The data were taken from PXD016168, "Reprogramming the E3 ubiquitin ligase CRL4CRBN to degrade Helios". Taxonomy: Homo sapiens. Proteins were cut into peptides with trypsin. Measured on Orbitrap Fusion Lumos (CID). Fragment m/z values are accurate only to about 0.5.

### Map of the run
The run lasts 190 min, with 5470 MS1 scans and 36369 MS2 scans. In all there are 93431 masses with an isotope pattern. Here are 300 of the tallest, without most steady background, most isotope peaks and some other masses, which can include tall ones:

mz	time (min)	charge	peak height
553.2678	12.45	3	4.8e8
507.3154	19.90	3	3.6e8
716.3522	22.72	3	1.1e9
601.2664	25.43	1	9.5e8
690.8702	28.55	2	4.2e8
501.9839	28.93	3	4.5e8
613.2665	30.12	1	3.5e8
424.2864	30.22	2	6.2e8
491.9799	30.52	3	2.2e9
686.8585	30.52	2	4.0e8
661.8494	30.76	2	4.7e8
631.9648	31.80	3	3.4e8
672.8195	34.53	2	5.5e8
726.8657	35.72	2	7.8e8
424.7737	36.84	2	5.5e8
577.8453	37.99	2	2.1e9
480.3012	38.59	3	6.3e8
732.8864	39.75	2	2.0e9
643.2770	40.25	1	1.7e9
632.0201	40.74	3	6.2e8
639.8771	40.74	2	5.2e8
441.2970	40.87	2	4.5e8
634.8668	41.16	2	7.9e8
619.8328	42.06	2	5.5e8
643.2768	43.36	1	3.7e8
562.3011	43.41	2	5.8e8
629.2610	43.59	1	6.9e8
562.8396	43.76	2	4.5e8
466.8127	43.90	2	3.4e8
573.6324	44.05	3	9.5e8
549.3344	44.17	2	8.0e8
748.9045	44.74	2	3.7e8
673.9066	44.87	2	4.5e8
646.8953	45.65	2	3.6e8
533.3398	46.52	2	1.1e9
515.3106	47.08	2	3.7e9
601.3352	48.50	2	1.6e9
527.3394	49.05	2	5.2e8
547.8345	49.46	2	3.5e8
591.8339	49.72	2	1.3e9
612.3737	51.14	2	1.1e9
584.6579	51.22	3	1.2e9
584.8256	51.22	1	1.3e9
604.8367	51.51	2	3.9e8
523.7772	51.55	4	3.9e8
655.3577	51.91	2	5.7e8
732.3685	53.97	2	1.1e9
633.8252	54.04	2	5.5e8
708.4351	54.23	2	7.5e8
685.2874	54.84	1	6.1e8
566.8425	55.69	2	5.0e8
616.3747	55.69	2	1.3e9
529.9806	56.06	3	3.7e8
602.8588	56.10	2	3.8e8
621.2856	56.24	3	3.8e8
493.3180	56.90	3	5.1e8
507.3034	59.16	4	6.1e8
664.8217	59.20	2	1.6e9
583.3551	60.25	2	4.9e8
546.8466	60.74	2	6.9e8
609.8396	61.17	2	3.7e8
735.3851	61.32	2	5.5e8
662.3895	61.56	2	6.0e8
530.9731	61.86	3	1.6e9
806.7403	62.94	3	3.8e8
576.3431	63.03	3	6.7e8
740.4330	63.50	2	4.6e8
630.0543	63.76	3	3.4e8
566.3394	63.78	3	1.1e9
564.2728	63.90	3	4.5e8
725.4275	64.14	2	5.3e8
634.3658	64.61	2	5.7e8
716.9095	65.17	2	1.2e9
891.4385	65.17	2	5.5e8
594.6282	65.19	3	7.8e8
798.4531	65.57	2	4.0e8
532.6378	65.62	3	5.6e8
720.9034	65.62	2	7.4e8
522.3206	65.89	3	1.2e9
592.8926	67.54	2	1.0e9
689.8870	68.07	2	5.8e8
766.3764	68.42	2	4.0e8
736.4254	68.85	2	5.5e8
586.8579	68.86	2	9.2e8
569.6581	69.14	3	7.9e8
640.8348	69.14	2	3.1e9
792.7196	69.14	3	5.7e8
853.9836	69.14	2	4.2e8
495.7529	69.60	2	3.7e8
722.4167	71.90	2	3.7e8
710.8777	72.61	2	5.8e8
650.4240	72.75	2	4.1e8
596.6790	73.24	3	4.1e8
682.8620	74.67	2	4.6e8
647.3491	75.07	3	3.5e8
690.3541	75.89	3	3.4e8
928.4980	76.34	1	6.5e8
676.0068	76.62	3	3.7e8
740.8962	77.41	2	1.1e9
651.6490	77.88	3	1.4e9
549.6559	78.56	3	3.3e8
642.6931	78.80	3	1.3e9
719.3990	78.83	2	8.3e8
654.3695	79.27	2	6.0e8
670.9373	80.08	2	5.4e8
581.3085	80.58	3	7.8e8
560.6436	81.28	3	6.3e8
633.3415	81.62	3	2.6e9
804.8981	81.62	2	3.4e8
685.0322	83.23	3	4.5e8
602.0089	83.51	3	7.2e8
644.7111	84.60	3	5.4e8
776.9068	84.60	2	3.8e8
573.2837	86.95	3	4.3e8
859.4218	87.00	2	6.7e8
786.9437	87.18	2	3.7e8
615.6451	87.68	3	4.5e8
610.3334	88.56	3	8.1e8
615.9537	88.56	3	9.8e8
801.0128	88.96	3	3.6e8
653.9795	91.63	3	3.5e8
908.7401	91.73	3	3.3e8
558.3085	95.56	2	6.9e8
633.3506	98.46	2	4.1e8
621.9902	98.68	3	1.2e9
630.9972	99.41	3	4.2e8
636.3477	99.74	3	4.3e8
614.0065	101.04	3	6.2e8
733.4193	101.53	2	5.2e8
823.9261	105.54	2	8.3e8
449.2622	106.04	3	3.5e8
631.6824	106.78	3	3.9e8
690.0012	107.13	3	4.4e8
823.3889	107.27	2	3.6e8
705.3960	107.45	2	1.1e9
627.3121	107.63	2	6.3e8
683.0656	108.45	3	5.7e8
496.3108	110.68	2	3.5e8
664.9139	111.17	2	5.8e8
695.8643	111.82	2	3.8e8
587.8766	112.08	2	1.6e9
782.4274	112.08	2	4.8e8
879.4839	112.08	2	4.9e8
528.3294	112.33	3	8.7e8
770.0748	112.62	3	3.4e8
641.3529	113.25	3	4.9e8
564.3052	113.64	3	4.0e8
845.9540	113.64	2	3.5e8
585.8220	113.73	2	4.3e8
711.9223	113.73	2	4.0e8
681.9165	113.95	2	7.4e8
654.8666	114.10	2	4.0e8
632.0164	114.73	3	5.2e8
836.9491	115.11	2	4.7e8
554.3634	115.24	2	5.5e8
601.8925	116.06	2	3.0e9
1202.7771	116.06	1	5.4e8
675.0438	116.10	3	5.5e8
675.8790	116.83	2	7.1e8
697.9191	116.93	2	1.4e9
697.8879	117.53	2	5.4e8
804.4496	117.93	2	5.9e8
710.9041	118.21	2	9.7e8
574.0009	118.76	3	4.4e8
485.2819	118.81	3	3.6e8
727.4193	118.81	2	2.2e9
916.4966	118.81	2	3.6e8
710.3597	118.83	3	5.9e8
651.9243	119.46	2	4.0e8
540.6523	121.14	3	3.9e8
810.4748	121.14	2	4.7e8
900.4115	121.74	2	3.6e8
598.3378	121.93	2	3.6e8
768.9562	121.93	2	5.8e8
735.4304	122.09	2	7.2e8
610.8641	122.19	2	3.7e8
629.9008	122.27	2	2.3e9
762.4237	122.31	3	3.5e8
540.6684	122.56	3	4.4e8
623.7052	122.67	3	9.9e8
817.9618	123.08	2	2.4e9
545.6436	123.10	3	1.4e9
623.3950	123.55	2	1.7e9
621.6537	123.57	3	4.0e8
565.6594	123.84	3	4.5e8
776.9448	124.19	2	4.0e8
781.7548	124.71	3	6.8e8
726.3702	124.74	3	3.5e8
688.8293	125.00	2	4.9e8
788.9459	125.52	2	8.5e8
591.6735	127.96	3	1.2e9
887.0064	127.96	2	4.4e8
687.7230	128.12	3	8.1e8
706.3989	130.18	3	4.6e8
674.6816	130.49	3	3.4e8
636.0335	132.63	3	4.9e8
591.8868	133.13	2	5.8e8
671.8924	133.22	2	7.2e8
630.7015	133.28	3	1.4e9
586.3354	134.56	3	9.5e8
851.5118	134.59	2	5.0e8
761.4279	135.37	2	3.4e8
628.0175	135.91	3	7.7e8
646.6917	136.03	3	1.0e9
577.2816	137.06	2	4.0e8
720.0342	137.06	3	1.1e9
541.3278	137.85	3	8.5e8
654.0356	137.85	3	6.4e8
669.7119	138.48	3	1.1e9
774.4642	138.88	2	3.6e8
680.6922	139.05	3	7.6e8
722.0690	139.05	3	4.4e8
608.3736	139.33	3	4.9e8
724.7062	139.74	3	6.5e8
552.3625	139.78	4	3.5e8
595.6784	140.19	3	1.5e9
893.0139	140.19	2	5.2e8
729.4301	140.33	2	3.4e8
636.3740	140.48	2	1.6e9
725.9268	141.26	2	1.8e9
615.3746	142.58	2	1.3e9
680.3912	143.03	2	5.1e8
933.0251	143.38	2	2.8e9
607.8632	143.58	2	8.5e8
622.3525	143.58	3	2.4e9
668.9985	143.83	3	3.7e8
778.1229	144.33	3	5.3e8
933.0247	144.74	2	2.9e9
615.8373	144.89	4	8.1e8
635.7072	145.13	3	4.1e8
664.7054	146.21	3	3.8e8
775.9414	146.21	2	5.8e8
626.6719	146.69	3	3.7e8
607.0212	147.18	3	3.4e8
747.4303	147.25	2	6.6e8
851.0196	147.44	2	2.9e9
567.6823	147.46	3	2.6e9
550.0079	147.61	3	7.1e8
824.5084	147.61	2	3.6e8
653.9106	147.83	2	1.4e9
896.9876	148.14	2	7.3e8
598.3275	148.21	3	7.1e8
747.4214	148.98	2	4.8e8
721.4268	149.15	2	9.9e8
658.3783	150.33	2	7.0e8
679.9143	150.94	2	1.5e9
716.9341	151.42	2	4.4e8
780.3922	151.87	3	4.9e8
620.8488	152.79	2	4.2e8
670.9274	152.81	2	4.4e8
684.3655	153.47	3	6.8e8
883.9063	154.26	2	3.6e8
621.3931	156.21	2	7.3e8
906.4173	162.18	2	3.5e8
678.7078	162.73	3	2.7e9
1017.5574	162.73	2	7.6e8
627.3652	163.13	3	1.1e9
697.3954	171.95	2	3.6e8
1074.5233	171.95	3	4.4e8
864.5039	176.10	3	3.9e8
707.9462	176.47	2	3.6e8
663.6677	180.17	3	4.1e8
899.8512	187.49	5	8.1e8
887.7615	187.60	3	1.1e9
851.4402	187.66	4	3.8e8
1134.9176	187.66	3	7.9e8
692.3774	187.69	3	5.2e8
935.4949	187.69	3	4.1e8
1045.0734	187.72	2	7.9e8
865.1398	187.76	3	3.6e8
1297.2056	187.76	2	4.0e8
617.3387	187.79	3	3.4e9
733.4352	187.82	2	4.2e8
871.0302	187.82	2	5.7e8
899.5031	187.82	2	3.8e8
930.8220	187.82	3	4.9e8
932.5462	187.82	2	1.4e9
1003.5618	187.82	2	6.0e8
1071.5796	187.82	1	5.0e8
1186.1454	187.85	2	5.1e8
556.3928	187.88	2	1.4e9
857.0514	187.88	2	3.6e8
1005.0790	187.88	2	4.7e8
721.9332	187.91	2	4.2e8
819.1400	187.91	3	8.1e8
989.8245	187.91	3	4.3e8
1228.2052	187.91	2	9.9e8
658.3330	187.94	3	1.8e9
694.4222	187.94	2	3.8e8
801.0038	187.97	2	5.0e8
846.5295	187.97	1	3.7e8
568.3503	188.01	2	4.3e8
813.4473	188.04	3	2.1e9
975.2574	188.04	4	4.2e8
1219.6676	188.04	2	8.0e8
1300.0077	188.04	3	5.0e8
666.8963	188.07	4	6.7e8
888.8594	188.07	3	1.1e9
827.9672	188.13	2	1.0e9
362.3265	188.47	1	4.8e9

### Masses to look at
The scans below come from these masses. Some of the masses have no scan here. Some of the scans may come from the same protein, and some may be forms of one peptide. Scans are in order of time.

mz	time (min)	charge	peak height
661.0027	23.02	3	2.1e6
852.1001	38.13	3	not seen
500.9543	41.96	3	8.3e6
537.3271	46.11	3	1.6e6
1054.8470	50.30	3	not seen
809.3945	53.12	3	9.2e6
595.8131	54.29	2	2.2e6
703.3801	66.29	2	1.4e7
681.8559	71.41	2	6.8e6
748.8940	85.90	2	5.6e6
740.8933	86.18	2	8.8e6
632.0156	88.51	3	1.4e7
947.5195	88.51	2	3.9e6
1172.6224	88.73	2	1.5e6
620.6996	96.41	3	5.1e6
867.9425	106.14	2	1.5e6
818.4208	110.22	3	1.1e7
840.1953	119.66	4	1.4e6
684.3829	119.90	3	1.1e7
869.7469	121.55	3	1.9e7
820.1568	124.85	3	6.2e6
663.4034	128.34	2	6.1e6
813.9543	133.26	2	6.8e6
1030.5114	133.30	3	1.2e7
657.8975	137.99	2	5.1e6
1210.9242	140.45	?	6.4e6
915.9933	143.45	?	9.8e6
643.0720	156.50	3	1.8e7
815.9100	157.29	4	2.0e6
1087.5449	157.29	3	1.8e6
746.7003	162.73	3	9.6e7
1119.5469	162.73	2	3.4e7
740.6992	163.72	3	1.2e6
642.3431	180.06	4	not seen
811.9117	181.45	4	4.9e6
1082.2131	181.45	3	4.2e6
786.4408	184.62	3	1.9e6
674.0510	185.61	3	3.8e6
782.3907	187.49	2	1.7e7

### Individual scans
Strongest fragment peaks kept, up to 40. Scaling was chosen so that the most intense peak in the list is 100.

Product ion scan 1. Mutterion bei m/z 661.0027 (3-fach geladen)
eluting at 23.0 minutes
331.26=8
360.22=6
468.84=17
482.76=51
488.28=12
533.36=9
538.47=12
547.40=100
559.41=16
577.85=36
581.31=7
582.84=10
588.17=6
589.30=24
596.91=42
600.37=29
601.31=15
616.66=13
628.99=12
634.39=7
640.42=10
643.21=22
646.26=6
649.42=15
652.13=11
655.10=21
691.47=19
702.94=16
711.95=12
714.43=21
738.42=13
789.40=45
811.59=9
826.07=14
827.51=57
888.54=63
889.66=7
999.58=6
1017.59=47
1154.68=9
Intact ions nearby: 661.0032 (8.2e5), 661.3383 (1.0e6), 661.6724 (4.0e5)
Peak labels: y3 +GQR (360.22), y4 +Q (488.28), y5 +A (559.41), y7 +ET (789.40), y8 +V (888.54), y9 +E (1017.59), y10 +H (1154.68), y10 2+ (577.85), y11 2+ +L (634.39), y12 2+ +N (691.47), y15 2+ +PGN[Deamidated] (826.07), b1 +[TMT6plex]-T (331.26), b4 +PGN[Deamidated] (600.37), b5 +N (714.43), b6 +L (827.51), b7 2+ +H (482.76), b8 2+ +E (547.40), b9 2+ +V (596.91), b11 2+ +ET (711.95), b13 2+ +AQ (811.59), y9-H2O (999.58), b8-H2O 2+ (538.47), b11-H2O 2+ (702.94), b12-H2O 2+ (738.42), precursor-H2O 3+ (655.10), b4 isotope (601.31), y8 isotope (889.66)
Candidate: [TMT6plex]-TPGN[Deamidated]NLHEVETAQGQR (90%)

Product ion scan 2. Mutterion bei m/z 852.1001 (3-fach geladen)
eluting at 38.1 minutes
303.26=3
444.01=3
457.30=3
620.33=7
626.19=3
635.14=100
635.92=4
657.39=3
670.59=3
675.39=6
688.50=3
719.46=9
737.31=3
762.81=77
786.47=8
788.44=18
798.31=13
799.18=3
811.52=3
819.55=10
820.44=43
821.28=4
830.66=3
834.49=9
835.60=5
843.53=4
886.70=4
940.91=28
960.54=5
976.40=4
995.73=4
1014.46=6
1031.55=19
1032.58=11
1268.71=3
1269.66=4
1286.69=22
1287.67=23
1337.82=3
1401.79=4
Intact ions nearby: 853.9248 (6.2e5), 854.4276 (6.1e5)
Peak labels: y5 (688.50), y7 +PT (886.70), y7 2+ (444.01), y14 2+ (762.81), y15 2+ +A (798.31), y18 2+ +PTS (940.91), y19 2+ +A (976.40), b7 (675.39), b10 +PTS (960.54), b11 +A (1031.55), b14 +PSA (1286.69), b7-H2O (657.39), b11-NH3 (1014.46), b14-NH3 (1269.66), y11 2+ or b14-H2O 2+ (635.14), b11 isotope (1032.58)
Candidate: AQTSTDAPTSAPSAPPSTPTPSAGK[TMT6plex] (90%)

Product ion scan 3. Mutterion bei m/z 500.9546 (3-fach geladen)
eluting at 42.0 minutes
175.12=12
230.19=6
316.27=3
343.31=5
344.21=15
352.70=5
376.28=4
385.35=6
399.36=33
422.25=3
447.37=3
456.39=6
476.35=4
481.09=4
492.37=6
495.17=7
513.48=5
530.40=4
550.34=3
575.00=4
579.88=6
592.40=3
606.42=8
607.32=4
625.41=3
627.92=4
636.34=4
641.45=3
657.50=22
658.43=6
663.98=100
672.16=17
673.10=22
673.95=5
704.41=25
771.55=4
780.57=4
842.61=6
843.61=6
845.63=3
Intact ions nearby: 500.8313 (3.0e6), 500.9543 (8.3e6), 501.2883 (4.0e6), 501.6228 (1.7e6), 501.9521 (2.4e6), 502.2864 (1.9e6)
Peak labels: y1 +R (175.12), y4 +PYD (550.34), y6 +PG (704.41), y6 2+ (352.70), y10 2+ (579.88), b1 +[TMT6plex]-L (343.31), b2 +L (456.39), b3 +G (513.48), b4 +Q (641.45), b5 2+ +R (399.36), b7 2+ +PG (476.35), b9 2+ +PY (606.42), b10 2+ +D (663.98), b5-NH3 (780.57)
Candidate: [TMT6plex]-LLGQRPGPYDR (99%)

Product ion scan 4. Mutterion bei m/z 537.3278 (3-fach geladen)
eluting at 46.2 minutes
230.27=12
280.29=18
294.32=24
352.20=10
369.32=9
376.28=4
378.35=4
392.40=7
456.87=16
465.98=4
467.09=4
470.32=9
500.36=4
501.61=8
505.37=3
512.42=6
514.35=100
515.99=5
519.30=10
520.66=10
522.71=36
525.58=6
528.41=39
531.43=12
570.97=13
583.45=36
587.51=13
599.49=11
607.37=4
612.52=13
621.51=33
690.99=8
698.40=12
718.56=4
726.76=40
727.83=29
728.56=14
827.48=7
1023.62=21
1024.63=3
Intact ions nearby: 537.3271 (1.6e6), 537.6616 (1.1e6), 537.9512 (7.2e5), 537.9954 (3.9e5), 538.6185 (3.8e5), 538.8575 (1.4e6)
Peak labels: y3 +PPR (369.32), y4 +T (470.32), y5 +I (583.45), y6 +D (698.40), y7 +E (827.48), y9 +PV (1023.62), y9 2+ (512.42), b1 +[TMT6plex]-K[TMT6plex] (587.51), b1 2+ (294.32), b3 2+ +PV (392.40), b4 2+ +E (456.87), b5 2+ +D (514.35), b6 2+ +I (570.97), b7 2+ +T (621.51), b9 2+ +PP (718.56), y3-NH3 (352.20), b5-H2O 2+ (505.37), b7-H2O 2+ (612.52), precursor-H2O 3+ (531.43), y9 isotope (1024.63)
Candidate: [TMT6plex]-K[TMT6plex]PVEDITPPR (99%)

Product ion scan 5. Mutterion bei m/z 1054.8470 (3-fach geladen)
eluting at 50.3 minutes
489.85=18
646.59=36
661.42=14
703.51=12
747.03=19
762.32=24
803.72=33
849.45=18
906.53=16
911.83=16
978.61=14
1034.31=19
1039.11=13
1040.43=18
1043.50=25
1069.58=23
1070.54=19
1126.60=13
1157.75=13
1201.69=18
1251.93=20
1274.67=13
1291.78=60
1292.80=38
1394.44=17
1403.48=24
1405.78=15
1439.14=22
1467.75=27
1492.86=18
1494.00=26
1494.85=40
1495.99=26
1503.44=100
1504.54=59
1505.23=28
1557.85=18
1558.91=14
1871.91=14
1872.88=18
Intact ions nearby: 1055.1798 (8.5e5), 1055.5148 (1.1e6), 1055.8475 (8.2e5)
Peak labels: y6 (978.61), y6 2+ (489.85), y9 +PSE (1291.78), y9 2+ (646.59), y10 +N (1405.78), y10 2+ (703.51), y11 +S (1492.86), y11 2+ (747.03), y12 2+ +L (803.72), y14 2+ +SE (911.83), y19 2+ (1157.75), y24 2+ (1439.14), b6 (849.45), b7 +G (906.53), b8 +Y (1069.58), b9 +G (1126.60), b13 (1557.85), b16 +LSN (1871.91), b24 2+ (1394.44), y9-NH3 (1274.67), b4 or y3 (661.42), y21 2+ or b22 2+ (1251.93), b8 isotope (1070.54), y9 isotope (1292.80), b13 isotope (1558.91), b16 isotope (1872.88)
Candidate: [TMT6plex]-GPNYTSGYGTNSELSNPSETESERK[TMT6plex] (99%)

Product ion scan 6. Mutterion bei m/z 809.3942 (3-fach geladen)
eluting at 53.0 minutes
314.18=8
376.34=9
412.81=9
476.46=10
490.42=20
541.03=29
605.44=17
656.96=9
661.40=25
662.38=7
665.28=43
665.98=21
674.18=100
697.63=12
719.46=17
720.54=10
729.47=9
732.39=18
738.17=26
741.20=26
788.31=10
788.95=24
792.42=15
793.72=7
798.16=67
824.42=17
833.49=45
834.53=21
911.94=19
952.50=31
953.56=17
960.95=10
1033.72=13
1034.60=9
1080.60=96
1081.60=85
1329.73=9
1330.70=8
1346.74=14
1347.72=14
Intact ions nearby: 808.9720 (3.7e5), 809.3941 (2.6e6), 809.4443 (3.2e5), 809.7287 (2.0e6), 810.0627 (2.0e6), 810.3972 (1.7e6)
Peak labels: y1 +K[TMT6plex] (376.34), y2 +N (490.42), y3 +D (605.44), y4 +N (719.46), y5 +N (833.49), y10 (1346.74), y10 2+ (674.18), y11 2+ +Q (738.17), b4 (661.40), b5 +Y (824.42), b5 2+ (412.81), b6 +Q (952.50), b7 +Q (1080.60), b7 2+ (541.03), b10 2+ +PTD (697.63), b11 2+ +S (741.20), y10-NH3 (1329.73), y12-NH3 2+ (793.72), y16 2+ or y7 (1033.72), b4 isotope (662.38), y4 isotope (720.54), y5 isotope (834.53), b6 isotope (953.56), y10-NH3 isotope (1330.70), y10 isotope (1347.72)
Candidate: [TMT6plex]-MN[Deamidated]GQYQQPTDSLNNDNK[TMT6plex] (90%)

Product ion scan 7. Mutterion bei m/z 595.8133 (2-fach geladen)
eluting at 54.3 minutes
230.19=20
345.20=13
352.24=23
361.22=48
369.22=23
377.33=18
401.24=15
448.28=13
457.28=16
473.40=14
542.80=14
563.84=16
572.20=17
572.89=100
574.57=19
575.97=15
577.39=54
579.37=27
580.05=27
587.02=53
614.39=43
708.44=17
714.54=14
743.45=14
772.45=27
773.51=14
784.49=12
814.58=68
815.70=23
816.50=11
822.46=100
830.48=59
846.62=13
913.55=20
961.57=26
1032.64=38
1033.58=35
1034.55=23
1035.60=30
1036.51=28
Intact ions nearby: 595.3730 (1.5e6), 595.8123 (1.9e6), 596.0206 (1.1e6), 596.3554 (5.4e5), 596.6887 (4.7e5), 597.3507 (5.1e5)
Peak labels: y3 +PPR (369.22), y5 +MN (614.39), y6 +E (743.45), y7 +A (814.58), b1 +[TMT6plex]-F (377.33), b2 +A (448.28), b3 +E (577.39), b4 +M (708.44), b5 +N (822.46), y3-NH3 (352.24), precursor-H2O 2+ (587.02), y7 isotope (815.70)
Candidate: [TMT6plex]-FAEMNPPR (99%)

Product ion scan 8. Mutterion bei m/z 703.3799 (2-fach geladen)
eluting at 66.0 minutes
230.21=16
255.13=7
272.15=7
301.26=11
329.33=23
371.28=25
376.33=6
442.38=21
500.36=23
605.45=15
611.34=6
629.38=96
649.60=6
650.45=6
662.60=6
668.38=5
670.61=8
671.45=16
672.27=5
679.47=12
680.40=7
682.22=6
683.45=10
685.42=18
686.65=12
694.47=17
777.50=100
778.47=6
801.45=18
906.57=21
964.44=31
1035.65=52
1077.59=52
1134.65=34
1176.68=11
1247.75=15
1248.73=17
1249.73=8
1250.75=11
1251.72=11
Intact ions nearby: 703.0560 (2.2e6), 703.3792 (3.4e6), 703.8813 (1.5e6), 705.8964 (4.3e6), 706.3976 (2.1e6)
Peak labels: y2 +PR (272.15), y3 +V (371.28), y4 +E (500.36), y5 +E (629.38), y7 +GD (801.45), y8 +Y (964.44), y9 +L (1077.59), b1 +[TMT6plex]-V (329.33), b2 +L (442.38), b3 +Y (605.45), b4 +G (662.60), b5 +D (777.50), b6 +E (906.57), b7 +E (1035.65), b8 +V (1134.65), y2-NH3 (255.13), y5-H2O (611.34), a1 (301.26), precursor-H2O 2+ (694.47), b5 isotope (778.47)
Candidate: [TMT6plex]-VLYGDEEVPR (99%)

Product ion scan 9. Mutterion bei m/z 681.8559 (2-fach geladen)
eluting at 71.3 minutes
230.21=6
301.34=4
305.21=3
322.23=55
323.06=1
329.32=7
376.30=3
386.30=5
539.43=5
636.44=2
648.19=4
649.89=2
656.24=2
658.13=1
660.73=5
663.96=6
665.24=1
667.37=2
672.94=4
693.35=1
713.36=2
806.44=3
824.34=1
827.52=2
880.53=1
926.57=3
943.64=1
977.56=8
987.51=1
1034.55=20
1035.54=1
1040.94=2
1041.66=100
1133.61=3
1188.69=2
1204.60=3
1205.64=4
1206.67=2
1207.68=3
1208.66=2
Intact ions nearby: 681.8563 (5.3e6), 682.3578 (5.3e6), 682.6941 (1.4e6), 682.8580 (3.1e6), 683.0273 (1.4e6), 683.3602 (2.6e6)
Peak labels: y2 +FR (322.23), y8 (977.56), y9 +G (1034.55), b1 +[TMT6plex]-V (329.32), b2 +G (386.30), b5 +PPS (667.37), b6 +C[Carbamidomethyl] (827.52), b7 +V (926.57), b8 +D (1041.66), b9 +F (1188.69), y2-NH3 (305.21), a1 (301.34), precursor-H2O 2+ (672.94), y9 isotope (1035.54)
Candidate: [TMT6plex]-VGPPSC[Carbamidomethyl]VDFR (99%)

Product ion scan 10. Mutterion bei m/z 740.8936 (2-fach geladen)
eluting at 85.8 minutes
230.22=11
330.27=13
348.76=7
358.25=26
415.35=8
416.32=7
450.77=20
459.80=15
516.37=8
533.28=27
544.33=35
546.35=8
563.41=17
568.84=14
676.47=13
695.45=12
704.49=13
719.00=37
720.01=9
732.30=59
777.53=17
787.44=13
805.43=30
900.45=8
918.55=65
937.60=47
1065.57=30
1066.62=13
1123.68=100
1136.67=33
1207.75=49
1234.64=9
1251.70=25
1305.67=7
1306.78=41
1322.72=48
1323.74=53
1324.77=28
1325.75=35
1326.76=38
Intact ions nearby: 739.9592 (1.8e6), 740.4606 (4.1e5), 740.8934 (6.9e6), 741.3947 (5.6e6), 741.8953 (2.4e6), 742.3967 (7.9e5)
Peak labels: y4 (416.32), y5 +F (563.41), y6 +I (676.47), y7 +T (777.53), y8 +C[Carbamidomethyl] (937.60), y9 +E (1066.62), y10 +G (1123.68), b1 +[TMT6plex]-Q (358.25), b2 +G (415.35), b3 +E (544.33), b4 +C[Carbamidomethyl] (704.49), b5 +T (805.43), b6 +I (918.55), b7 +F (1065.57), b8 +A (1136.67), b9 +A (1207.75), b10 +V (1306.78), y5-NH3 (546.35), b5-H2O (787.44), b6-H2O (900.45), a1 (330.27), a3 (516.37), precursor-H2O 2+ (732.30)
Candidate: [TMT6plex]-QGEC[Carbamidomethyl]TIFAAVR (99%)

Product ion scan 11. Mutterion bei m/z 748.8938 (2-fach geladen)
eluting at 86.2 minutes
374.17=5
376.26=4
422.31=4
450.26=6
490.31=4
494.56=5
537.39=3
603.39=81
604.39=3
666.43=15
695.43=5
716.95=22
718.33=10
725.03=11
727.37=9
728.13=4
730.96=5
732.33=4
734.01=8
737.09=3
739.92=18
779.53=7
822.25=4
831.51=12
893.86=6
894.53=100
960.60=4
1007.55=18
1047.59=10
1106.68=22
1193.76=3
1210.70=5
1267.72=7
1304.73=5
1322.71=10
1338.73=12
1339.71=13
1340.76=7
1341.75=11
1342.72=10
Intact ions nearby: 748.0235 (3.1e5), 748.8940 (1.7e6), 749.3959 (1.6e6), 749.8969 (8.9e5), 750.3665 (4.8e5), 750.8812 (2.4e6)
Peak labels: y4 (490.31), y5 +I (603.39), y6 +D (718.33), y7 +L (831.51), y8 +E (960.60), y9 +S (1047.59), y10 +Y (1210.70), b2 +[TMT6plex]-GY (450.26), b3 +S (537.39), b4 +E (666.43), b5 +L (779.53), b6 +D (894.53), b7 +I (1007.55), b8 +V (1106.68), b9 +S (1193.76), b10 +E (1322.71), y3-NH3 (374.17), b10-H2O (1304.73), a2 (422.31), precursor-H2O 2+ (739.92), y5 isotope (604.39)
Candidate: [TMT6plex]-GYSELDIVSER (99%)

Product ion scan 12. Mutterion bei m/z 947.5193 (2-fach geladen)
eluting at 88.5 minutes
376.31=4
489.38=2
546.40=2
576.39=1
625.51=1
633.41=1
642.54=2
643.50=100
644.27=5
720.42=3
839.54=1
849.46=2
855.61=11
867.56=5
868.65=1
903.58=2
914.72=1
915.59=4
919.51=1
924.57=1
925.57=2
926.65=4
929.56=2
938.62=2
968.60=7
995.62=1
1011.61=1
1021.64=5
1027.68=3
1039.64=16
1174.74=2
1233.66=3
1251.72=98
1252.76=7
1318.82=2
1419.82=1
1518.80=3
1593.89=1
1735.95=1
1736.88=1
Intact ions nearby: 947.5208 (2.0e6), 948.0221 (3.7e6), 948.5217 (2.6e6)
Peak labels: y1 +K[TMT6plex] (376.31), y4 +PGL (643.50), y6 +PD (855.61), y7 +A (926.65), y8 +T (1027.68), b4 (576.39), b5 +G (633.41), b6 +S (720.42), b7 +F (867.56), b8 +T (968.60), b9 +A (1039.64), b11 +PD (1251.72), b14 +PGL (1518.80), y4-H2O (625.51), b9-H2O (1021.64), b11-H2O (1233.66), precursor-H2O 2+ (938.62), b7 isotope (868.65), b11 isotope (1252.76)
Candidate: [TMT6plex]-ASSTGSFTAPDPGLK[TMT6plex] (99%)

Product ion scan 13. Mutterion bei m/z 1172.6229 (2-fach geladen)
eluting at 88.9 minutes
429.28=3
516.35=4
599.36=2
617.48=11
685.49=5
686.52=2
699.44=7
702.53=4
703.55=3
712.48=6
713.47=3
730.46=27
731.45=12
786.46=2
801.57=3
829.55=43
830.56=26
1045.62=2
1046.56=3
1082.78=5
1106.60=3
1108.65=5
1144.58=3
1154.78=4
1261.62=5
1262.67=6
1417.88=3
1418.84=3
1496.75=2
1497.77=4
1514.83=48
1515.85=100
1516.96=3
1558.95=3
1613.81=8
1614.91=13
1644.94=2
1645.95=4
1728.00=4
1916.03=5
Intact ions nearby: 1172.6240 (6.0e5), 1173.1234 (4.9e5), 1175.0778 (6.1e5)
Peak labels: y7 (699.44), y8 +S (786.46), y11 +TSA (1045.62), y13 +SE (1261.62), y15 +GV (1417.88), y16 +P (1514.83), y17 +V (1613.81), b3 +[TMT6plex]-GAA (429.28), b4 +S (516.35), b5 +T (617.48), b6 +L (730.46), b7 +V (829.55), b10 +PGV (1082.78), b16 (1644.94), y16-H2O (1496.75), y16-NH3 (1497.77), b5-H2O (599.36), b6-H2O (712.48), a6 (702.53), a7 (801.57), b6 isotope (731.45), b7 isotope (830.56), y15 isotope (1418.84)
Candidate: [TMT6plex]-GAASTLVPGVSETSASPGSPSVR with an M+1 precursor (90%)

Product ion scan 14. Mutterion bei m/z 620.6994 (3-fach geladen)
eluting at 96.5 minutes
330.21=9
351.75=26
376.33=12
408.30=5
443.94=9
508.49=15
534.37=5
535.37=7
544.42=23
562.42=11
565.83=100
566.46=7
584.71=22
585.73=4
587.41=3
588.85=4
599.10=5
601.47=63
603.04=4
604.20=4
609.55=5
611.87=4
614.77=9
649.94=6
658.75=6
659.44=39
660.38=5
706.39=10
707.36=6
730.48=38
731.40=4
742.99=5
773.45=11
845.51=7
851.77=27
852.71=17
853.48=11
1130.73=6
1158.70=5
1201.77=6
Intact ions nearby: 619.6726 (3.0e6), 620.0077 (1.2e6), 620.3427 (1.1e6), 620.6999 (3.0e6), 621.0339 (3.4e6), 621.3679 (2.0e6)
Peak labels: y1 +K[TMT6plex] (376.33), y2 +W (562.42), y3 +P (659.44), y3 2+ (330.21), y4 +A (730.48), y5 +D (845.51), y8 +LAE (1158.70), b1 +[TMT6plex]-K[TMT6plex] (587.41), b2 2+ +D (351.75), b3 2+ +L (408.30), b4 2+ +A (443.94), b5 2+ +E (508.49), b6 +D (1130.73), b6 2+ (565.83), b7 +A (1201.77), b7 2+ (601.47), b8 2+ +P (649.94), b9 2+ +W (742.99), y2-H2O (544.42), precursor-H2O 3+ (614.77), y3 isotope (660.38), y4 isotope (731.40)
Candidate: [TMT6plex]-K[TMT6plex]DLAEDAPWK[TMT6plex] (99%)

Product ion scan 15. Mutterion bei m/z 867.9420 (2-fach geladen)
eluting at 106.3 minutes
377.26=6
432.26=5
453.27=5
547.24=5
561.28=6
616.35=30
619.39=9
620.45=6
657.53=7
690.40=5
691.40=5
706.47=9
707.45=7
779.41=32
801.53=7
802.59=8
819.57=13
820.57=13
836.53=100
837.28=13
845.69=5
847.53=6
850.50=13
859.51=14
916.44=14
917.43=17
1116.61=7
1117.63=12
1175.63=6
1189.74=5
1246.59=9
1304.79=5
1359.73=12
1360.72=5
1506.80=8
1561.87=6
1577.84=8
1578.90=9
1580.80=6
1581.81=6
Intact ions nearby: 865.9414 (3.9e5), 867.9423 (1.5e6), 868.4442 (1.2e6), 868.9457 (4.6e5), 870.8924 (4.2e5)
Peak labels: y3 +QQ[Deamidated]R (432.26), y4 +E (561.28), y5 +E (690.40), y7 +PE (916.44), y9 +SL (1116.61), b1 +[TMT6plex]-F (377.26), b3 +LE (619.39), b4 +S (706.47), b5 +L (819.57), b5-H2O (801.53)
Candidate: [TMT6plex]-FLESLPEEEQQ[Deamidated]R (20%); alternatively [TMT6plex]-FLESLPEEEQ[Deamidated]QR (15%)
Localization is not certain.

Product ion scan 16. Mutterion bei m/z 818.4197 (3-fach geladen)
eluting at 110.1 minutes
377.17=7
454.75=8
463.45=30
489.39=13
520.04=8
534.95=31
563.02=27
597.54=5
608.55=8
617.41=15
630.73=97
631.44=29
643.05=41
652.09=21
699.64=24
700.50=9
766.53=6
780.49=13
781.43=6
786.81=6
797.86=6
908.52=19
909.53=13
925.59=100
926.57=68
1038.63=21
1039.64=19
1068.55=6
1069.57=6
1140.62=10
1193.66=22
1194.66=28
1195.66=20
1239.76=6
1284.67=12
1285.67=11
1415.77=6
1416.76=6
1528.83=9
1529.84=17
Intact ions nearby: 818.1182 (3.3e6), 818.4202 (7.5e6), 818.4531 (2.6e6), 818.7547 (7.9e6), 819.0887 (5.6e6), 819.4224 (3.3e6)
Peak labels: y8 (925.59), y8 2+ (463.45), y9 +L (1038.63), y9 2+ (520.04), b4 (617.41), b5 +Y (780.49), b6 +Q (908.52), b7 +C[Carbamidomethyl] (1068.55), b7 2+ (534.95), b8 2+ +F (608.55), b9 2+ +S (652.09), b10 +I (1415.77), b11 +L (1528.83), y16-H2O 3+ (630.73), b9-H2O (1284.67), b9-H2O 2+ (643.05), b10-H2O 2+ (699.64), b5 isotope (781.43), b6 isotope (909.53), y8 isotope (926.57), b9-H2O isotope (1285.67), b10 isotope (1416.76)
Candidate: [TMT6plex]-TNTAYQC[Carbamidomethyl]FSILPQSSTHIR (90%)

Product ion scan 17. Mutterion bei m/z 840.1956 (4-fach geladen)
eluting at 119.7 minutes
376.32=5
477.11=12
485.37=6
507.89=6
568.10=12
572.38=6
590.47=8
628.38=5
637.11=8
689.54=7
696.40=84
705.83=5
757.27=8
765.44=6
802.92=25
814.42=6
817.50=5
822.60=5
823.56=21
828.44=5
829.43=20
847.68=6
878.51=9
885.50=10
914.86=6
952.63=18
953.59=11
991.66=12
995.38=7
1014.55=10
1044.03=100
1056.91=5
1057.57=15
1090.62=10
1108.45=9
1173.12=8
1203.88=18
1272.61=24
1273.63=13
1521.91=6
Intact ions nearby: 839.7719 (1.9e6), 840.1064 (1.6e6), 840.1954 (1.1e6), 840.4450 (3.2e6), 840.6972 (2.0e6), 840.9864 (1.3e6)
Peak labels: y9 (952.63), y9 2+ (477.11), y16 2+ (995.38), y17 2+ +P (1044.03), y17 3+ (696.40), y18 2+ +E (1108.45), y19 2+ +E (1173.12), b4 (628.38), b6 +EG (814.42), b7 +A (885.50), b8 +E (1014.55), b8 2+ (507.89), b9 2+ +E (572.38), b10 +E (1272.61), b10 2+ (637.11), b14 2+ (847.68), b18 2+ (1203.88), y4-H2O (485.37), y9 isotope (953.59), b10 isotope (1273.63)
Candidate: [TMT6plex]-DGPEEGAEEEPPQVLEIK[TMT6plex]PPPSAVTQR (90%)

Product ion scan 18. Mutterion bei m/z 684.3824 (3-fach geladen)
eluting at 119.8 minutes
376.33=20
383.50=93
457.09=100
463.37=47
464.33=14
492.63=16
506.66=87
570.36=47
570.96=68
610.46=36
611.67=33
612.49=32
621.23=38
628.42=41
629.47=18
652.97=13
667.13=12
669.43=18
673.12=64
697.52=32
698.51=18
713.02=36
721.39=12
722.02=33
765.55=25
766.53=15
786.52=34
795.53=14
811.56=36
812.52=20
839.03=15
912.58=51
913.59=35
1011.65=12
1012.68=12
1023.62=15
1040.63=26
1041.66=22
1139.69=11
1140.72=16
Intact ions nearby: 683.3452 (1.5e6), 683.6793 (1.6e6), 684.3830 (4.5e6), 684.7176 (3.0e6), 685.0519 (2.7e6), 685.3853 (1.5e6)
Peak labels: y1 +K[TMT6plex] (376.33), y2 +S (463.37), y3 +F (610.46), y4 +S (697.52), y5 +N (811.56), y7 +QT (1040.63), b4 (628.42), b5 +H (765.55), b5 2+ (383.50), b7 +FV (1011.65), b7 2+ (506.66), b9 2+ +QT (621.23), b11 2+ +NS (721.39), y7-NH3 (1023.62), b6 2+ or y6 2+ (457.09), y8 2+ or b8 2+ (570.36), y6 or b6 (912.58), y8 or b8 (1139.69), y2 isotope (464.33), b4 isotope (629.47), y4 isotope (698.51), b5 isotope (766.53), y5 isotope (812.52)
Candidate: [TMT6plex]-GELVHFVQTNSFSK[TMT6plex] (99%)

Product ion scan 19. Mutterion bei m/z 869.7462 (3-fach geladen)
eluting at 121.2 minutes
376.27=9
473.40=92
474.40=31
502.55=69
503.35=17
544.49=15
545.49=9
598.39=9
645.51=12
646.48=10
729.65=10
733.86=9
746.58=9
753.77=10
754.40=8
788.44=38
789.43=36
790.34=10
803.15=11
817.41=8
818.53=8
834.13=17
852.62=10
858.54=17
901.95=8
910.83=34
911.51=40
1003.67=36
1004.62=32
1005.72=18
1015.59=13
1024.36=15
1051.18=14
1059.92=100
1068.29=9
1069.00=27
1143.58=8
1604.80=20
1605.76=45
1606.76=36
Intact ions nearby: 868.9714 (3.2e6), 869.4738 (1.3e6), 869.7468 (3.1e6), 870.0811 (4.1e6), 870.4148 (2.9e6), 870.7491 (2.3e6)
Peak labels: y1 +K[TMT6plex] (376.27), y2 +P (473.40), y3 +A (544.49), y4 +T (645.51), y5 +T (746.58), y7 +PC[Carbamidomethyl] (1003.67), y7 2+ (502.55), y12 2+ (733.86), y15 2+ +PEQ (910.83), y18 2+ +LGE (1059.92), b7 (788.44), b14 2+ (729.65), b15 +F (1604.80), b15 2+ (803.15), b20 2+ (1068.29), y18-H2O 2+ (1051.18), y2 isotope (474.40)
Candidate: EPFDLGEPEQSNGGFPC[Carbamidomethyl]TTAPK[TMT6plex] (90%)

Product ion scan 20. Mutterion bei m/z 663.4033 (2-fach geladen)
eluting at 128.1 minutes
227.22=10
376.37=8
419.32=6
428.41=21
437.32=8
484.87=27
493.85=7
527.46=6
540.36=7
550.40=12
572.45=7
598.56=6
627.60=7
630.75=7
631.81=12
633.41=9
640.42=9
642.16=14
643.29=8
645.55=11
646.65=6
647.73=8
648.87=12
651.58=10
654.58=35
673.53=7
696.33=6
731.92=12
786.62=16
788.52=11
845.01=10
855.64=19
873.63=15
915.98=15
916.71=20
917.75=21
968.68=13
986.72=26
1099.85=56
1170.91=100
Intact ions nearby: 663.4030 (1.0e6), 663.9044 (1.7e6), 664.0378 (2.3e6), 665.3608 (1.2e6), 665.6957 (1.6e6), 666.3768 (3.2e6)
Peak labels: y2 +AH (227.22), y5 +SLL (540.36), b3 +[TMT6plex]-TIQ (572.45), b4 +T (673.53), b5 +I (786.62), b6 +S (873.63), b7 +L (986.72), b8 +L (1099.85), b9 +A (1170.91), b6-H2O (855.64), b7-H2O (968.68), a4 (645.55), precursor-H2O 2+ (654.58)
Candidate: [TMT6plex]-TIQTISLLAH (99%)

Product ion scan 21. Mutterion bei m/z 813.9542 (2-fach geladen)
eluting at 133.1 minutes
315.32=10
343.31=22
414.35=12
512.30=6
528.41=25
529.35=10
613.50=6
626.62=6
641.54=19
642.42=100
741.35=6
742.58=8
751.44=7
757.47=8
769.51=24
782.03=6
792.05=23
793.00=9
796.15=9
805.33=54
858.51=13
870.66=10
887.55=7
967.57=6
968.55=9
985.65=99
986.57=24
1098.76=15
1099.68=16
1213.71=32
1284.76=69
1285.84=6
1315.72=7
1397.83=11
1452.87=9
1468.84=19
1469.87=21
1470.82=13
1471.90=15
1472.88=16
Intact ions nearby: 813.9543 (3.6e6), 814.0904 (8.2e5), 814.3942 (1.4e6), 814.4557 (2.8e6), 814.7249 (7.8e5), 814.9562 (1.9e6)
Peak labels: y5 (529.35), y6 +L (642.42), y7 +D (757.47), y8 +T (858.51), y9 +Q (986.57), y10 +L (1099.68), y11 +N (1213.71), y12 +A (1284.76), b1 +[TMT6plex]-I (343.31), b2 +A (414.35), b3 +N (528.41), b4 +L (641.54), b5 +Q (769.51), b6 +T (870.66), b7 +D (985.65), b8 +L (1098.76), b12 (1452.87), y5-NH3 (512.30), b5-H2O (751.44), b7-H2O (967.57), a1 (315.32), a4 (613.50), y9-H2O or b7-NH3 (968.55), precursor-H2O 2+ (805.33), y12 isotope (1285.84)
Candidate: [TMT6plex]-IANLQTDLSD[Dehydrated]GLR (55%); alternatively [TMT6plex]-IANLQTDLS[Dehydrated]DGLR (30%)
Localization is not certain.

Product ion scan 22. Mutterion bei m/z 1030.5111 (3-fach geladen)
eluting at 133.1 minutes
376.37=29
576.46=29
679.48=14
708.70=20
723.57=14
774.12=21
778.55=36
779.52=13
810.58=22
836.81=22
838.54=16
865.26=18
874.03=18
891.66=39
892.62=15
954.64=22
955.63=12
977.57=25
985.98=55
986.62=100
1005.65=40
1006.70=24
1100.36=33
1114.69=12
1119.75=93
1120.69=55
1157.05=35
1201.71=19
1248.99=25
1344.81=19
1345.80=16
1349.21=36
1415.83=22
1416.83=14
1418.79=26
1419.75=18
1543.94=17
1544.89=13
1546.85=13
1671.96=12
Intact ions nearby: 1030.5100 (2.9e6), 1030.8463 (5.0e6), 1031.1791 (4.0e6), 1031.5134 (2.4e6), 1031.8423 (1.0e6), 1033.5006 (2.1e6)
Peak labels: y1 +K[TMT6plex] (376.37), y3 +SI (576.46), y4 +F (723.57), y5 +S (810.58), y7 +GS (954.64), y8 +C[Carbamidomethyl] (1114.69), y9 +S (1201.71), y11 +GC[Carbamidomethyl] (1418.79), y12 +Q (1546.85), y12 2+ (774.12), y16 2+ (985.98), y18 2+ +NN (1100.36), y19 2+ +L (1157.05), b4 (679.48), b5 +V (778.55), b6 +L (891.66), b7 +N (1005.65), b8 +N (1119.75), b10 +PQ (1344.81), b11 +A (1415.83), b11 2+ (708.70), b12 +Q (1543.94), b13 +Q (1671.96), b13 2+ (836.81), b14 2+ +G (865.26), b5 isotope (779.52), b6 isotope (892.62), y7 isotope (955.63), b7 isotope (1006.70), b8 isotope (1120.69), b10 isotope (1345.80), b11 isotope (1416.83), y11 isotope (1419.75), b12 isotope (1544.89)
Candidate: [TMT6plex]-SSFQVLNNPQAQQGC[Carbamidomethyl]SC[Carbamidomethyl]GSSFSIK[TMT6plex] (99%)

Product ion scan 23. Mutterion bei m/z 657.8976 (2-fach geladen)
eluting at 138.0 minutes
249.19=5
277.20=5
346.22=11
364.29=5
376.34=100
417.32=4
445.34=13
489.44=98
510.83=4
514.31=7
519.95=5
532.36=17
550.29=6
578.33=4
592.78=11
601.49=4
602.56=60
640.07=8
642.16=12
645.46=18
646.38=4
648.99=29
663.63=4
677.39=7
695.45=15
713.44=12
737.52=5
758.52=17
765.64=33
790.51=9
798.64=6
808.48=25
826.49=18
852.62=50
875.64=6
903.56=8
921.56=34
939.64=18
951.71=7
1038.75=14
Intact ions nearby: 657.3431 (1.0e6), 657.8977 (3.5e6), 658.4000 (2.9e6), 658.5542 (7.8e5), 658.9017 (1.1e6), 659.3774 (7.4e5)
Peak labels: y1 +K[TMT6plex] (376.34), y2 +L (489.44), y3 +L (602.56), y4 +Y (765.64), y5 +S (852.62), y6 +V (951.71), y7 +S (1038.75), y7 2+ (519.95), y8 2+ +Y (601.49), b2 +LY (277.20), b3 +S (364.29), b5 +VS (550.29), b6 +Y (713.44), b7 +L (826.49), b8 +L (939.64), b3-H2O (346.22), b4-H2O (445.34), b5-H2O (532.36), b6-H2O (695.45), b7-H2O (808.48), b8-H2O (921.56), a2 (249.19), precursor-H2O 2+ (648.99)
Candidate: LYSVSYLLK[TMT6plex] (99%)

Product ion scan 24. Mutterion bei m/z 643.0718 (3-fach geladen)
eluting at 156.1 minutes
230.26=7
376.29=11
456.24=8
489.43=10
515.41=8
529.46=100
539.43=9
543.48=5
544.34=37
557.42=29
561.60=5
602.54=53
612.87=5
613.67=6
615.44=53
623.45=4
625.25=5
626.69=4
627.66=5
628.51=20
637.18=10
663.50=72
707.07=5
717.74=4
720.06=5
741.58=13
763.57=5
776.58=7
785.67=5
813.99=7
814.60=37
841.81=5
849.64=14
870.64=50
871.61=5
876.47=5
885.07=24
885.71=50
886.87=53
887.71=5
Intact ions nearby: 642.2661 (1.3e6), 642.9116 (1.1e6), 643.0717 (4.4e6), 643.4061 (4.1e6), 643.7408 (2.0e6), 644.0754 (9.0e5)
Peak labels: y1 +K[TMT6plex] (376.29), y2 +L (489.43), y3 +L (602.54), y5 +PD (814.60), y7 2+ +SR (529.46), y10 2+ +LLE (707.07), y11 2+ +L (763.57), y12 2+ +T (813.99), b3 +[TMT6plex]-ATL (515.41), b4 +L (628.51), b5 +L (741.58), b6 +E (870.64), b8 2+ +SR (557.42), b10 2+ +PD (663.50), b11 2+ +L (720.06), b12 2+ +L (776.58), precursor-H2O 3+ (637.18), b6 isotope (871.61)
Candidate: [TMT6plex]-ATLLLESRPDLLK[TMT6plex] (99%)

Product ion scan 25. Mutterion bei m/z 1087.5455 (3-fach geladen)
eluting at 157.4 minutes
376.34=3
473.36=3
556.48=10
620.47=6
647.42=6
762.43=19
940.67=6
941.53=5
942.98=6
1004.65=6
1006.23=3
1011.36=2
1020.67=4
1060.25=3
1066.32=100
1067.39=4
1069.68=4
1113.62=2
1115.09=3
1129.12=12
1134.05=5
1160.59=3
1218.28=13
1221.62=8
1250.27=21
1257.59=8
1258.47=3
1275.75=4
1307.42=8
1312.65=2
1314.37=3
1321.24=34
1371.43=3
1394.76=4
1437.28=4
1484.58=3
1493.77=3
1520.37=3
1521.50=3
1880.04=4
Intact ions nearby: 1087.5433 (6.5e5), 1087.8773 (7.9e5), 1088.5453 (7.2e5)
Peak labels: y1 +K[TMT6plex] (376.34), y2 +P (473.36), y3 +M[Oxidation] (620.47), y7 (1004.65), y19 2+ (1221.62), y20 2+ +G (1250.27), b4 (647.42), b5 +D (762.43), b9 (1160.59), b15 2+ (942.98), b18 2+ +QMI (1129.12), b22 2+ (1321.24), b23 2+ +M[Oxidation] (1394.76)
Candidate: [TMT6plex]-SQSDDGPIMWVRPGEQMIPTADM[Oxidation]PK[TMT6plex] (90%)

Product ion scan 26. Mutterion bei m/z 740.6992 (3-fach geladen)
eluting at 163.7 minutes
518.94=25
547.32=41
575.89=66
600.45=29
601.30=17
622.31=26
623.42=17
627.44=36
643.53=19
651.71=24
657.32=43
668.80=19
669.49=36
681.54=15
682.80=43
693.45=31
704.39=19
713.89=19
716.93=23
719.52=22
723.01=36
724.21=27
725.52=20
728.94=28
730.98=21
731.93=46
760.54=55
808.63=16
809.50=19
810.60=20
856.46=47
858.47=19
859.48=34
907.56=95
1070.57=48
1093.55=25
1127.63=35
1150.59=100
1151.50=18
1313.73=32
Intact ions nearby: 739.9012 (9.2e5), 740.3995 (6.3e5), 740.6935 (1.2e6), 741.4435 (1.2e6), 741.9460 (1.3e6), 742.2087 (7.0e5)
Peak labels: y6 (693.45), y7 +Y (856.46), y9 2+ +T[Dehydrated]P (518.94), y10 +G (1093.55), y10 2+ (547.32), y11 +G (1150.59), y11 2+ (575.89), y12 +Y (1313.73), y12 2+ (657.32), y13 2+ +F (730.98), b4 (600.45), b5 +C[Carbamidomethyl] (760.54), b6 +F (907.56), b7 +Y (1070.57), b8 +G (1127.63), b11 2+ +GT[Dehydrated]P (682.80), y11 isotope (1151.50)
Candidate: [TMT6plex]-LSVAC[Carbamidomethyl]FYGGT[Dehydrated]PYGGQFER (35%)

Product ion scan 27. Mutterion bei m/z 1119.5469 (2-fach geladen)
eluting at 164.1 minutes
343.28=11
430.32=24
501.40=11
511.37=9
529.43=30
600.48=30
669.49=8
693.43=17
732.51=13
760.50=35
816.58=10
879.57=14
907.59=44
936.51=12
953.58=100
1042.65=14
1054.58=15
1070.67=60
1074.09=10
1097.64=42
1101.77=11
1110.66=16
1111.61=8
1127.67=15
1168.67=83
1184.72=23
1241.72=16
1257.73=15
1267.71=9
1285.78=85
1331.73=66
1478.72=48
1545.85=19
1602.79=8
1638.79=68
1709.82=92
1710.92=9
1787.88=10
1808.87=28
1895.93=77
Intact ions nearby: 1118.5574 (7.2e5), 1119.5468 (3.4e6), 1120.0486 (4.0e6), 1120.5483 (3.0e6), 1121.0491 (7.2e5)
Peak labels: y6 (693.43), y8 +PY (953.58), y9 +T (1054.58), y10 +G (1111.61), y11 +G (1168.67), y12 +Y (1331.73), y13 +F (1478.72), y14 +C[Carbamidomethyl] (1638.79), y15 +A (1709.82), y16 +V (1808.87), y17 +S (1895.93), b1 +[TMT6plex]-L (343.28), b2 +S (430.32), b3 +V (529.43), b4 +A (600.48), b5 +C[Carbamidomethyl] (760.50), b6 +F (907.59), b7 +Y (1070.67), b8 +G (1127.67), b9 +G (1184.72), b10 +T (1285.78), b12 +PY (1545.85), b13 +G (1602.79), b15 +GQ (1787.88), y8-NH3 (936.51), b3-H2O (511.37), b10-H2O (1267.71), a3 (501.40), a5 (732.51), a6 (879.57), a7 (1042.65), a10 (1257.73), precursor-H2O 2+ (1110.66), y15 isotope (1710.92)
Candidate: [TMT6plex]-LSVAC[Carbamidomethyl]FYGGTPYGGQFER (99%)

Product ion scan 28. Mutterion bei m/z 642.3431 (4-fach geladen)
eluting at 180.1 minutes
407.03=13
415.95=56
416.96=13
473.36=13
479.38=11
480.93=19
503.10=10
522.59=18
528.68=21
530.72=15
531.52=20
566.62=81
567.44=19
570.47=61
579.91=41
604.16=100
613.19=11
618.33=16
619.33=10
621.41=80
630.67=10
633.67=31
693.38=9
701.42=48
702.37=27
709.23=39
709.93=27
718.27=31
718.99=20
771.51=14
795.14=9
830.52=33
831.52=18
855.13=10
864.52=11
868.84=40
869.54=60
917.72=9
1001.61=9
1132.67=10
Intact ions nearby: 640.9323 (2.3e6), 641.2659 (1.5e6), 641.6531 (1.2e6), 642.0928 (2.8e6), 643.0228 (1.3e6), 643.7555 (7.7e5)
Peak labels: -
Candidate: no reliable match

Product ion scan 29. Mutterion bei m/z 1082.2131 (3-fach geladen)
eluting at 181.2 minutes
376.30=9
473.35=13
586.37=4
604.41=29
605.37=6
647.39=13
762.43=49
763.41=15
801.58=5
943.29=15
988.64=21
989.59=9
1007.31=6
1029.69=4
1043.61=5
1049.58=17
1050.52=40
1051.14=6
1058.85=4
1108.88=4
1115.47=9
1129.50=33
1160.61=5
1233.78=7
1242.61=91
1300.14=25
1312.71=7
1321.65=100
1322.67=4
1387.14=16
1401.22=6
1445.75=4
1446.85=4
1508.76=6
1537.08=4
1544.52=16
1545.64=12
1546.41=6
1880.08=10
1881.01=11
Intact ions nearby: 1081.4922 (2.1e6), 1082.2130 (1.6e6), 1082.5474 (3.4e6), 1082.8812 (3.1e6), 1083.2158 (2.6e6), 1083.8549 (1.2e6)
Relative to scan 25, the neutral mass is about 16.00 Da lighter. Shared peaks include that scan's b4, b5, b9, b15 2+, b18 2+, y1 and y2. Shifted by that mass, divided by the ion's charge: that scan's b23 2+ to 1387.14, y3 to 604.41, y7 to 988.64, y20 2+ to 1242.61.
Peak labels: y1 +K[TMT6plex] (376.30), y2 +P (473.35), y3 +M (604.41), y7 (988.64), y17 2+ (1108.88), y20 2+ +GPI (1242.61), y21 2+ +D (1300.14), b4 (647.39), b5 +D (762.43), b8 +GPI (1029.69), b9 +M (1160.61), b11 +WV (1445.75), b12 2+ +R (801.58), b15 2+ +PGE (943.29), b16 2+ +Q (1007.31), b18 2+ +MI (1129.50), b23 2+ (1387.14), y3-H2O (586.37), y3 isotope (605.37), b5 isotope (763.41), y7 isotope (989.59), b11 isotope (1446.85)
Candidate: [TMT6plex]-SQSDDGPIMWVRPGEQMIPTADMPK[TMT6plex] (99%)

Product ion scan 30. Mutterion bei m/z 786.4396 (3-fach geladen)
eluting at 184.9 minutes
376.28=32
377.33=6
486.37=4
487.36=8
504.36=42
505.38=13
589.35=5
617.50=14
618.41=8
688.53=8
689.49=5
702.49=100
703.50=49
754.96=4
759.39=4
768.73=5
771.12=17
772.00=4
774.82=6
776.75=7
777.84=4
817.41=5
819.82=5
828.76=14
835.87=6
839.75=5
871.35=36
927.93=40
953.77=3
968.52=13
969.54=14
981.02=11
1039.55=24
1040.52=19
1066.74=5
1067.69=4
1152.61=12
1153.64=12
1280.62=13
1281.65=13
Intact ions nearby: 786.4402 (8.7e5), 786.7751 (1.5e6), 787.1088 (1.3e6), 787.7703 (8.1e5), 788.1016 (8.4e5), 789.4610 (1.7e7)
Peak labels: y1 +K[TMT6plex] (376.28), y2 +Q (504.36), y3 +L (617.50), y4 +A (688.53), y5 +E (817.41), y13 2+ (828.76), b3 +[TMT6plex]-M[Oxidation]LV (589.35), b4 +I (702.49), b7 +PPG (953.77), b8 +L (1066.74), b9 +S (1153.64), b14 2+ (871.35), b15 2+ +L (927.93), y2-H2O (486.37), y2-NH3 (487.36), b12 2+ or y12-H2O 2+ (771.12), y2 isotope (505.38), b4 isotope (703.50), b8 isotope (1067.69)
Candidate: [TMT6plex]-M[Oxidation]LVIPPGLSEEEEALQK[TMT6plex] (99%)

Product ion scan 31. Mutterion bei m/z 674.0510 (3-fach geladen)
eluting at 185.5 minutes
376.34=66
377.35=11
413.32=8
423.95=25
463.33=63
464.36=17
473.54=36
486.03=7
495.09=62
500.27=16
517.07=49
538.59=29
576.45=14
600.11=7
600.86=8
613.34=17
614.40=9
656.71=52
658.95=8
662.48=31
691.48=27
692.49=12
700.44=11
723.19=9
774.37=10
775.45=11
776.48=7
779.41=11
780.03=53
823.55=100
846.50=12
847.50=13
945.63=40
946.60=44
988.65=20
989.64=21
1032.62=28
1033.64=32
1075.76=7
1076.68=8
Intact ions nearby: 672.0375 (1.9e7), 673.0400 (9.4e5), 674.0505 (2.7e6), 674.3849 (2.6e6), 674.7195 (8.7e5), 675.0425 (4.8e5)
Peak labels: y1 +K[TMT6plex] (376.34), y2 +S (463.33), y3 +L (576.45), y4 +D (691.48), y7 +PSL (988.65), y7 2+ (495.09), y8 +S (1075.76), y8 2+ (538.59), b5 (775.45), b6 +A (846.50), b6 2+ (423.95), b7 +V (945.63), b7 2+ (473.54), b8 +S (1032.62), b8 2+ (517.07), b12 2+ (723.19), b13 2+ +L (779.41), y7-H2O 2+ (486.03), b10-H2O 2+ (600.11), b11-H2O 2+ (656.71), y1 isotope (377.35), y2 isotope (464.36), y4 isotope (692.49)
Candidate: [TMT6plex]-SPFS[Formyl]VAVSPSLDLSK[TMT6plex] (45%); alternatively [TMT6plex]-S[Formyl]PFSVAVSPSLDLSK[TMT6plex] (45%)
Localization is not certain.

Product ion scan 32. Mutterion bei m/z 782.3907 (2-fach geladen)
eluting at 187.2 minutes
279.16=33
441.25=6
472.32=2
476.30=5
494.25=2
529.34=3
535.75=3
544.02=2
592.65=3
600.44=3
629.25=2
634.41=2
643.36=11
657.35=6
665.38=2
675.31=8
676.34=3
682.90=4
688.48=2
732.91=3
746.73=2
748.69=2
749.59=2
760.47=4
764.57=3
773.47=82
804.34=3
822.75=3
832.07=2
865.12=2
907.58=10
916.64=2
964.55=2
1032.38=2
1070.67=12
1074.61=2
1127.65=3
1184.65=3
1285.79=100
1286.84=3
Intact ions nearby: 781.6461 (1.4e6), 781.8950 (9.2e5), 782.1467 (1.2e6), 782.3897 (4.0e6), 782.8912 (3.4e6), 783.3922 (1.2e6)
Against scan 27, this peptide measures about 674.31 Da lighter. Recurring here: that scan's b3, b4, b5, b6, b7, b8, b9 and b10. Shifted by that mass: scan 27's y8 to 279.16 (y2 here), y11 to 494.25 (y5 here), y12 to 657.35 (y6 here), y13 to 804.34 (y7 here), y14 to 964.55 (y8 here).
Peak labels: y2 +PY (279.16), y5 +GGT (494.25), y6 +Y (657.35), y7 +F (804.34), y8 +C[Carbamidomethyl] (964.55), b3 +[TMT6plex]-LSV (529.34), b4 +A (600.44), b5 +C[Carbamidomethyl] (760.47), b6 +F (907.58), b7 +Y (1070.67), b8 +G (1127.65), b9 +G (1184.65), b10 +T (1285.79), y5-H2O (476.30), precursor-H2O 2+ (773.47), b10 isotope (1286.84)
Candidate: [TMT6plex]-LSVAC[Carbamidomethyl]FYGGTPY (99%)

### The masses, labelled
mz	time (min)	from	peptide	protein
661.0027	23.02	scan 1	[TMT6plex]-TPGN[Deamidated]NLHEVETAQGQR	EIF1AD
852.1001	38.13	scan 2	AQTSTDAPTSAPSAPPSTPTPSAGK[TMT6plex]	SUGP1
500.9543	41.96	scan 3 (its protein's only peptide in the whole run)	[TMT6plex]-LLGQRPGPYDR	HNRNPH3 (rests on one peptide)
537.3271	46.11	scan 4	[TMT6plex]-K[TMT6plex]PVEDITPPR	TUBGCP2
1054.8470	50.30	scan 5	[TMT6plex]-GPNYTSGYGTNSELSNPSETESERK[TMT6plex]	FXR1
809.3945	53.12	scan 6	[TMT6plex]-MN[Deamidated]GQYQQPTDSLNNDNK[TMT6plex]	USP22
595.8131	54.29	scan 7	[TMT6plex]-FAEMNPPR	MED14
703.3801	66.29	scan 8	[TMT6plex]-VLYGDEEVPR	FLNA
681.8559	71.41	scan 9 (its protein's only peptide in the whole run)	[TMT6plex]-VGPPSC[Carbamidomethyl]VDFR	NRROS (rests on one peptide)
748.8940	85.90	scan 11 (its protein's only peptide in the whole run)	[TMT6plex]-GYSELDIVSER	SPATA2 (rests on one peptide)
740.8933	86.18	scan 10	[TMT6plex]-QGEC[Carbamidomethyl]TIFAAVR	MED14
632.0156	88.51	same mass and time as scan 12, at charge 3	[TMT6plex]-ASSTGSFTAPDPGLK[TMT6plex]	SUGP1
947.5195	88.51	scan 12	[TMT6plex]-ASSTGSFTAPDPGLK[TMT6plex]	SUGP1
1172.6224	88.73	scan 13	[TMT6plex]-GAASTLVPGVSETSASPGSPSVR with an M+1 precursor	SRCAP
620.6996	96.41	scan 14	[TMT6plex]-K[TMT6plex]DLAEDAPWK[TMT6plex]	FLNA (or a close relative)
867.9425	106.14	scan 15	[TMT6plex]-FLESLPEEEQQ[Deamidated]R (only a guess)	UBTF, if the peptide is right
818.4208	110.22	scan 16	[TMT6plex]-TNTAYQC[Carbamidomethyl]FSILPQSSTHIR	MED14
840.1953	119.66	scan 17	[TMT6plex]-DGPEEGAEEEPPQVLEIK[TMT6plex]PPPSAVTQR	SRCAP
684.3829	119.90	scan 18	[TMT6plex]-GELVHFVQTNSFSK[TMT6plex]	CDK5RAP2
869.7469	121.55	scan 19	EPFDLGEPEQSNGGFPC[Carbamidomethyl]TTAPK[TMT6plex]	SH3GL1
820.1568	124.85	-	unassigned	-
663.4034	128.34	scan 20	[TMT6plex]-TIQTISLLAH	SRCAP
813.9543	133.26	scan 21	[TMT6plex]-IANLQTDLSD[Dehydrated]GLR (site uncertain)	FLNA
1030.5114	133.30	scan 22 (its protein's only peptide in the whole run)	[TMT6plex]-SSFQVLNNPQAQQGC[Carbamidomethyl]SC[Carbamidomethyl]GSSFSIK[TMT6plex]	ISCA2 (rests on one peptide)
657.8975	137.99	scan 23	LYSVSYLLK[TMT6plex]	FLNA
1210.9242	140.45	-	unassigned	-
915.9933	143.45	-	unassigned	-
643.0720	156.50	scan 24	[TMT6plex]-ATLLLESRPDLLK[TMT6plex]	CDK5RAP2
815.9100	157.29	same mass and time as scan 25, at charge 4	[TMT6plex]-SQSDDGPIMWVRPGEQMIPTADM[Oxidation]PK[TMT6plex]	RSBN1
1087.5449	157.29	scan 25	[TMT6plex]-SQSDDGPIMWVRPGEQMIPTADM[Oxidation]PK[TMT6plex]	RSBN1
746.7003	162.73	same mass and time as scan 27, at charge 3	[TMT6plex]-LSVAC[Carbamidomethyl]FYGGTPYGGQFER	DDX21
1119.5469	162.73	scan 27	[TMT6plex]-LSVAC[Carbamidomethyl]FYGGTPYGGQFER	DDX21
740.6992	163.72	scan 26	[TMT6plex]-LSVAC[Carbamidomethyl]FYGGT[Dehydrated]PYGGQFER (only a guess)	DDX21, if the peptide is right
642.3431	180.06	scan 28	unassigned	-
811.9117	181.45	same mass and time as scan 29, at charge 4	[TMT6plex]-SQSDDGPIMWVRPGEQMIPTADMPK[TMT6plex]	RSBN1
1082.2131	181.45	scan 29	[TMT6plex]-SQSDDGPIMWVRPGEQMIPTADMPK[TMT6plex]	RSBN1
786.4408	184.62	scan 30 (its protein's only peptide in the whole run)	[TMT6plex]-M[Oxidation]LVIPPGLSEEEEALQK[TMT6plex]	NELFE (rests on one peptide)
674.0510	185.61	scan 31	[TMT6plex]-SPFS[Formyl]VAVSPSLDLSK[TMT6plex] (site uncertain)	FLNA
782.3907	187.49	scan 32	[TMT6plex]-LSVAC[Carbamidomethyl]FYGGTPY	DDX21

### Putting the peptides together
- Scans 2 and 12: 2 peptides of SURP and G-patch domain-containing protein 1 (SUGP1, Q8IWZ8). These scans cover residues 99-123 and 321-335 of its 645 residues.
- Scans 7, 10 and 16: 3 peptides of Mediator of RNA polymerase II transcription subunit 14 (MED14, O60244). These scans cover residues 897-915 and 1422-1440 of its 1454 residues.
- Scans 8, 14, 21, 23 and 31: 5 peptides of Filamin-A (FLNA, P21333). These scans cover residues 33-42, 64-76, 959-973, 1523-1532 and 2613-2621 of its 2647 residues. 1 of the peptides could also come from a close relative.
- Scans 13, 17 and 20: 3 peptides of Helicase SRCAP (SRCAP, Q6ZRS2). These scans cover residues 363-389, 650-659 and 2772-2794 of its 3230 residues.
- Scans 18 and 24: 2 peptides of CDK5 regulatory subunit-associated protein 2 (CDK5RAP2, Q96SN8). These scans cover residues 785-797 and 831-844 of its 1893 residues.
- Scans 27 and 32: 2 peptides of Nucleolar RNA helicase 2 (DDX21, Q9NR30). These scans cover residues 287-304 of its 783 residues. Scan 26 may belong here too.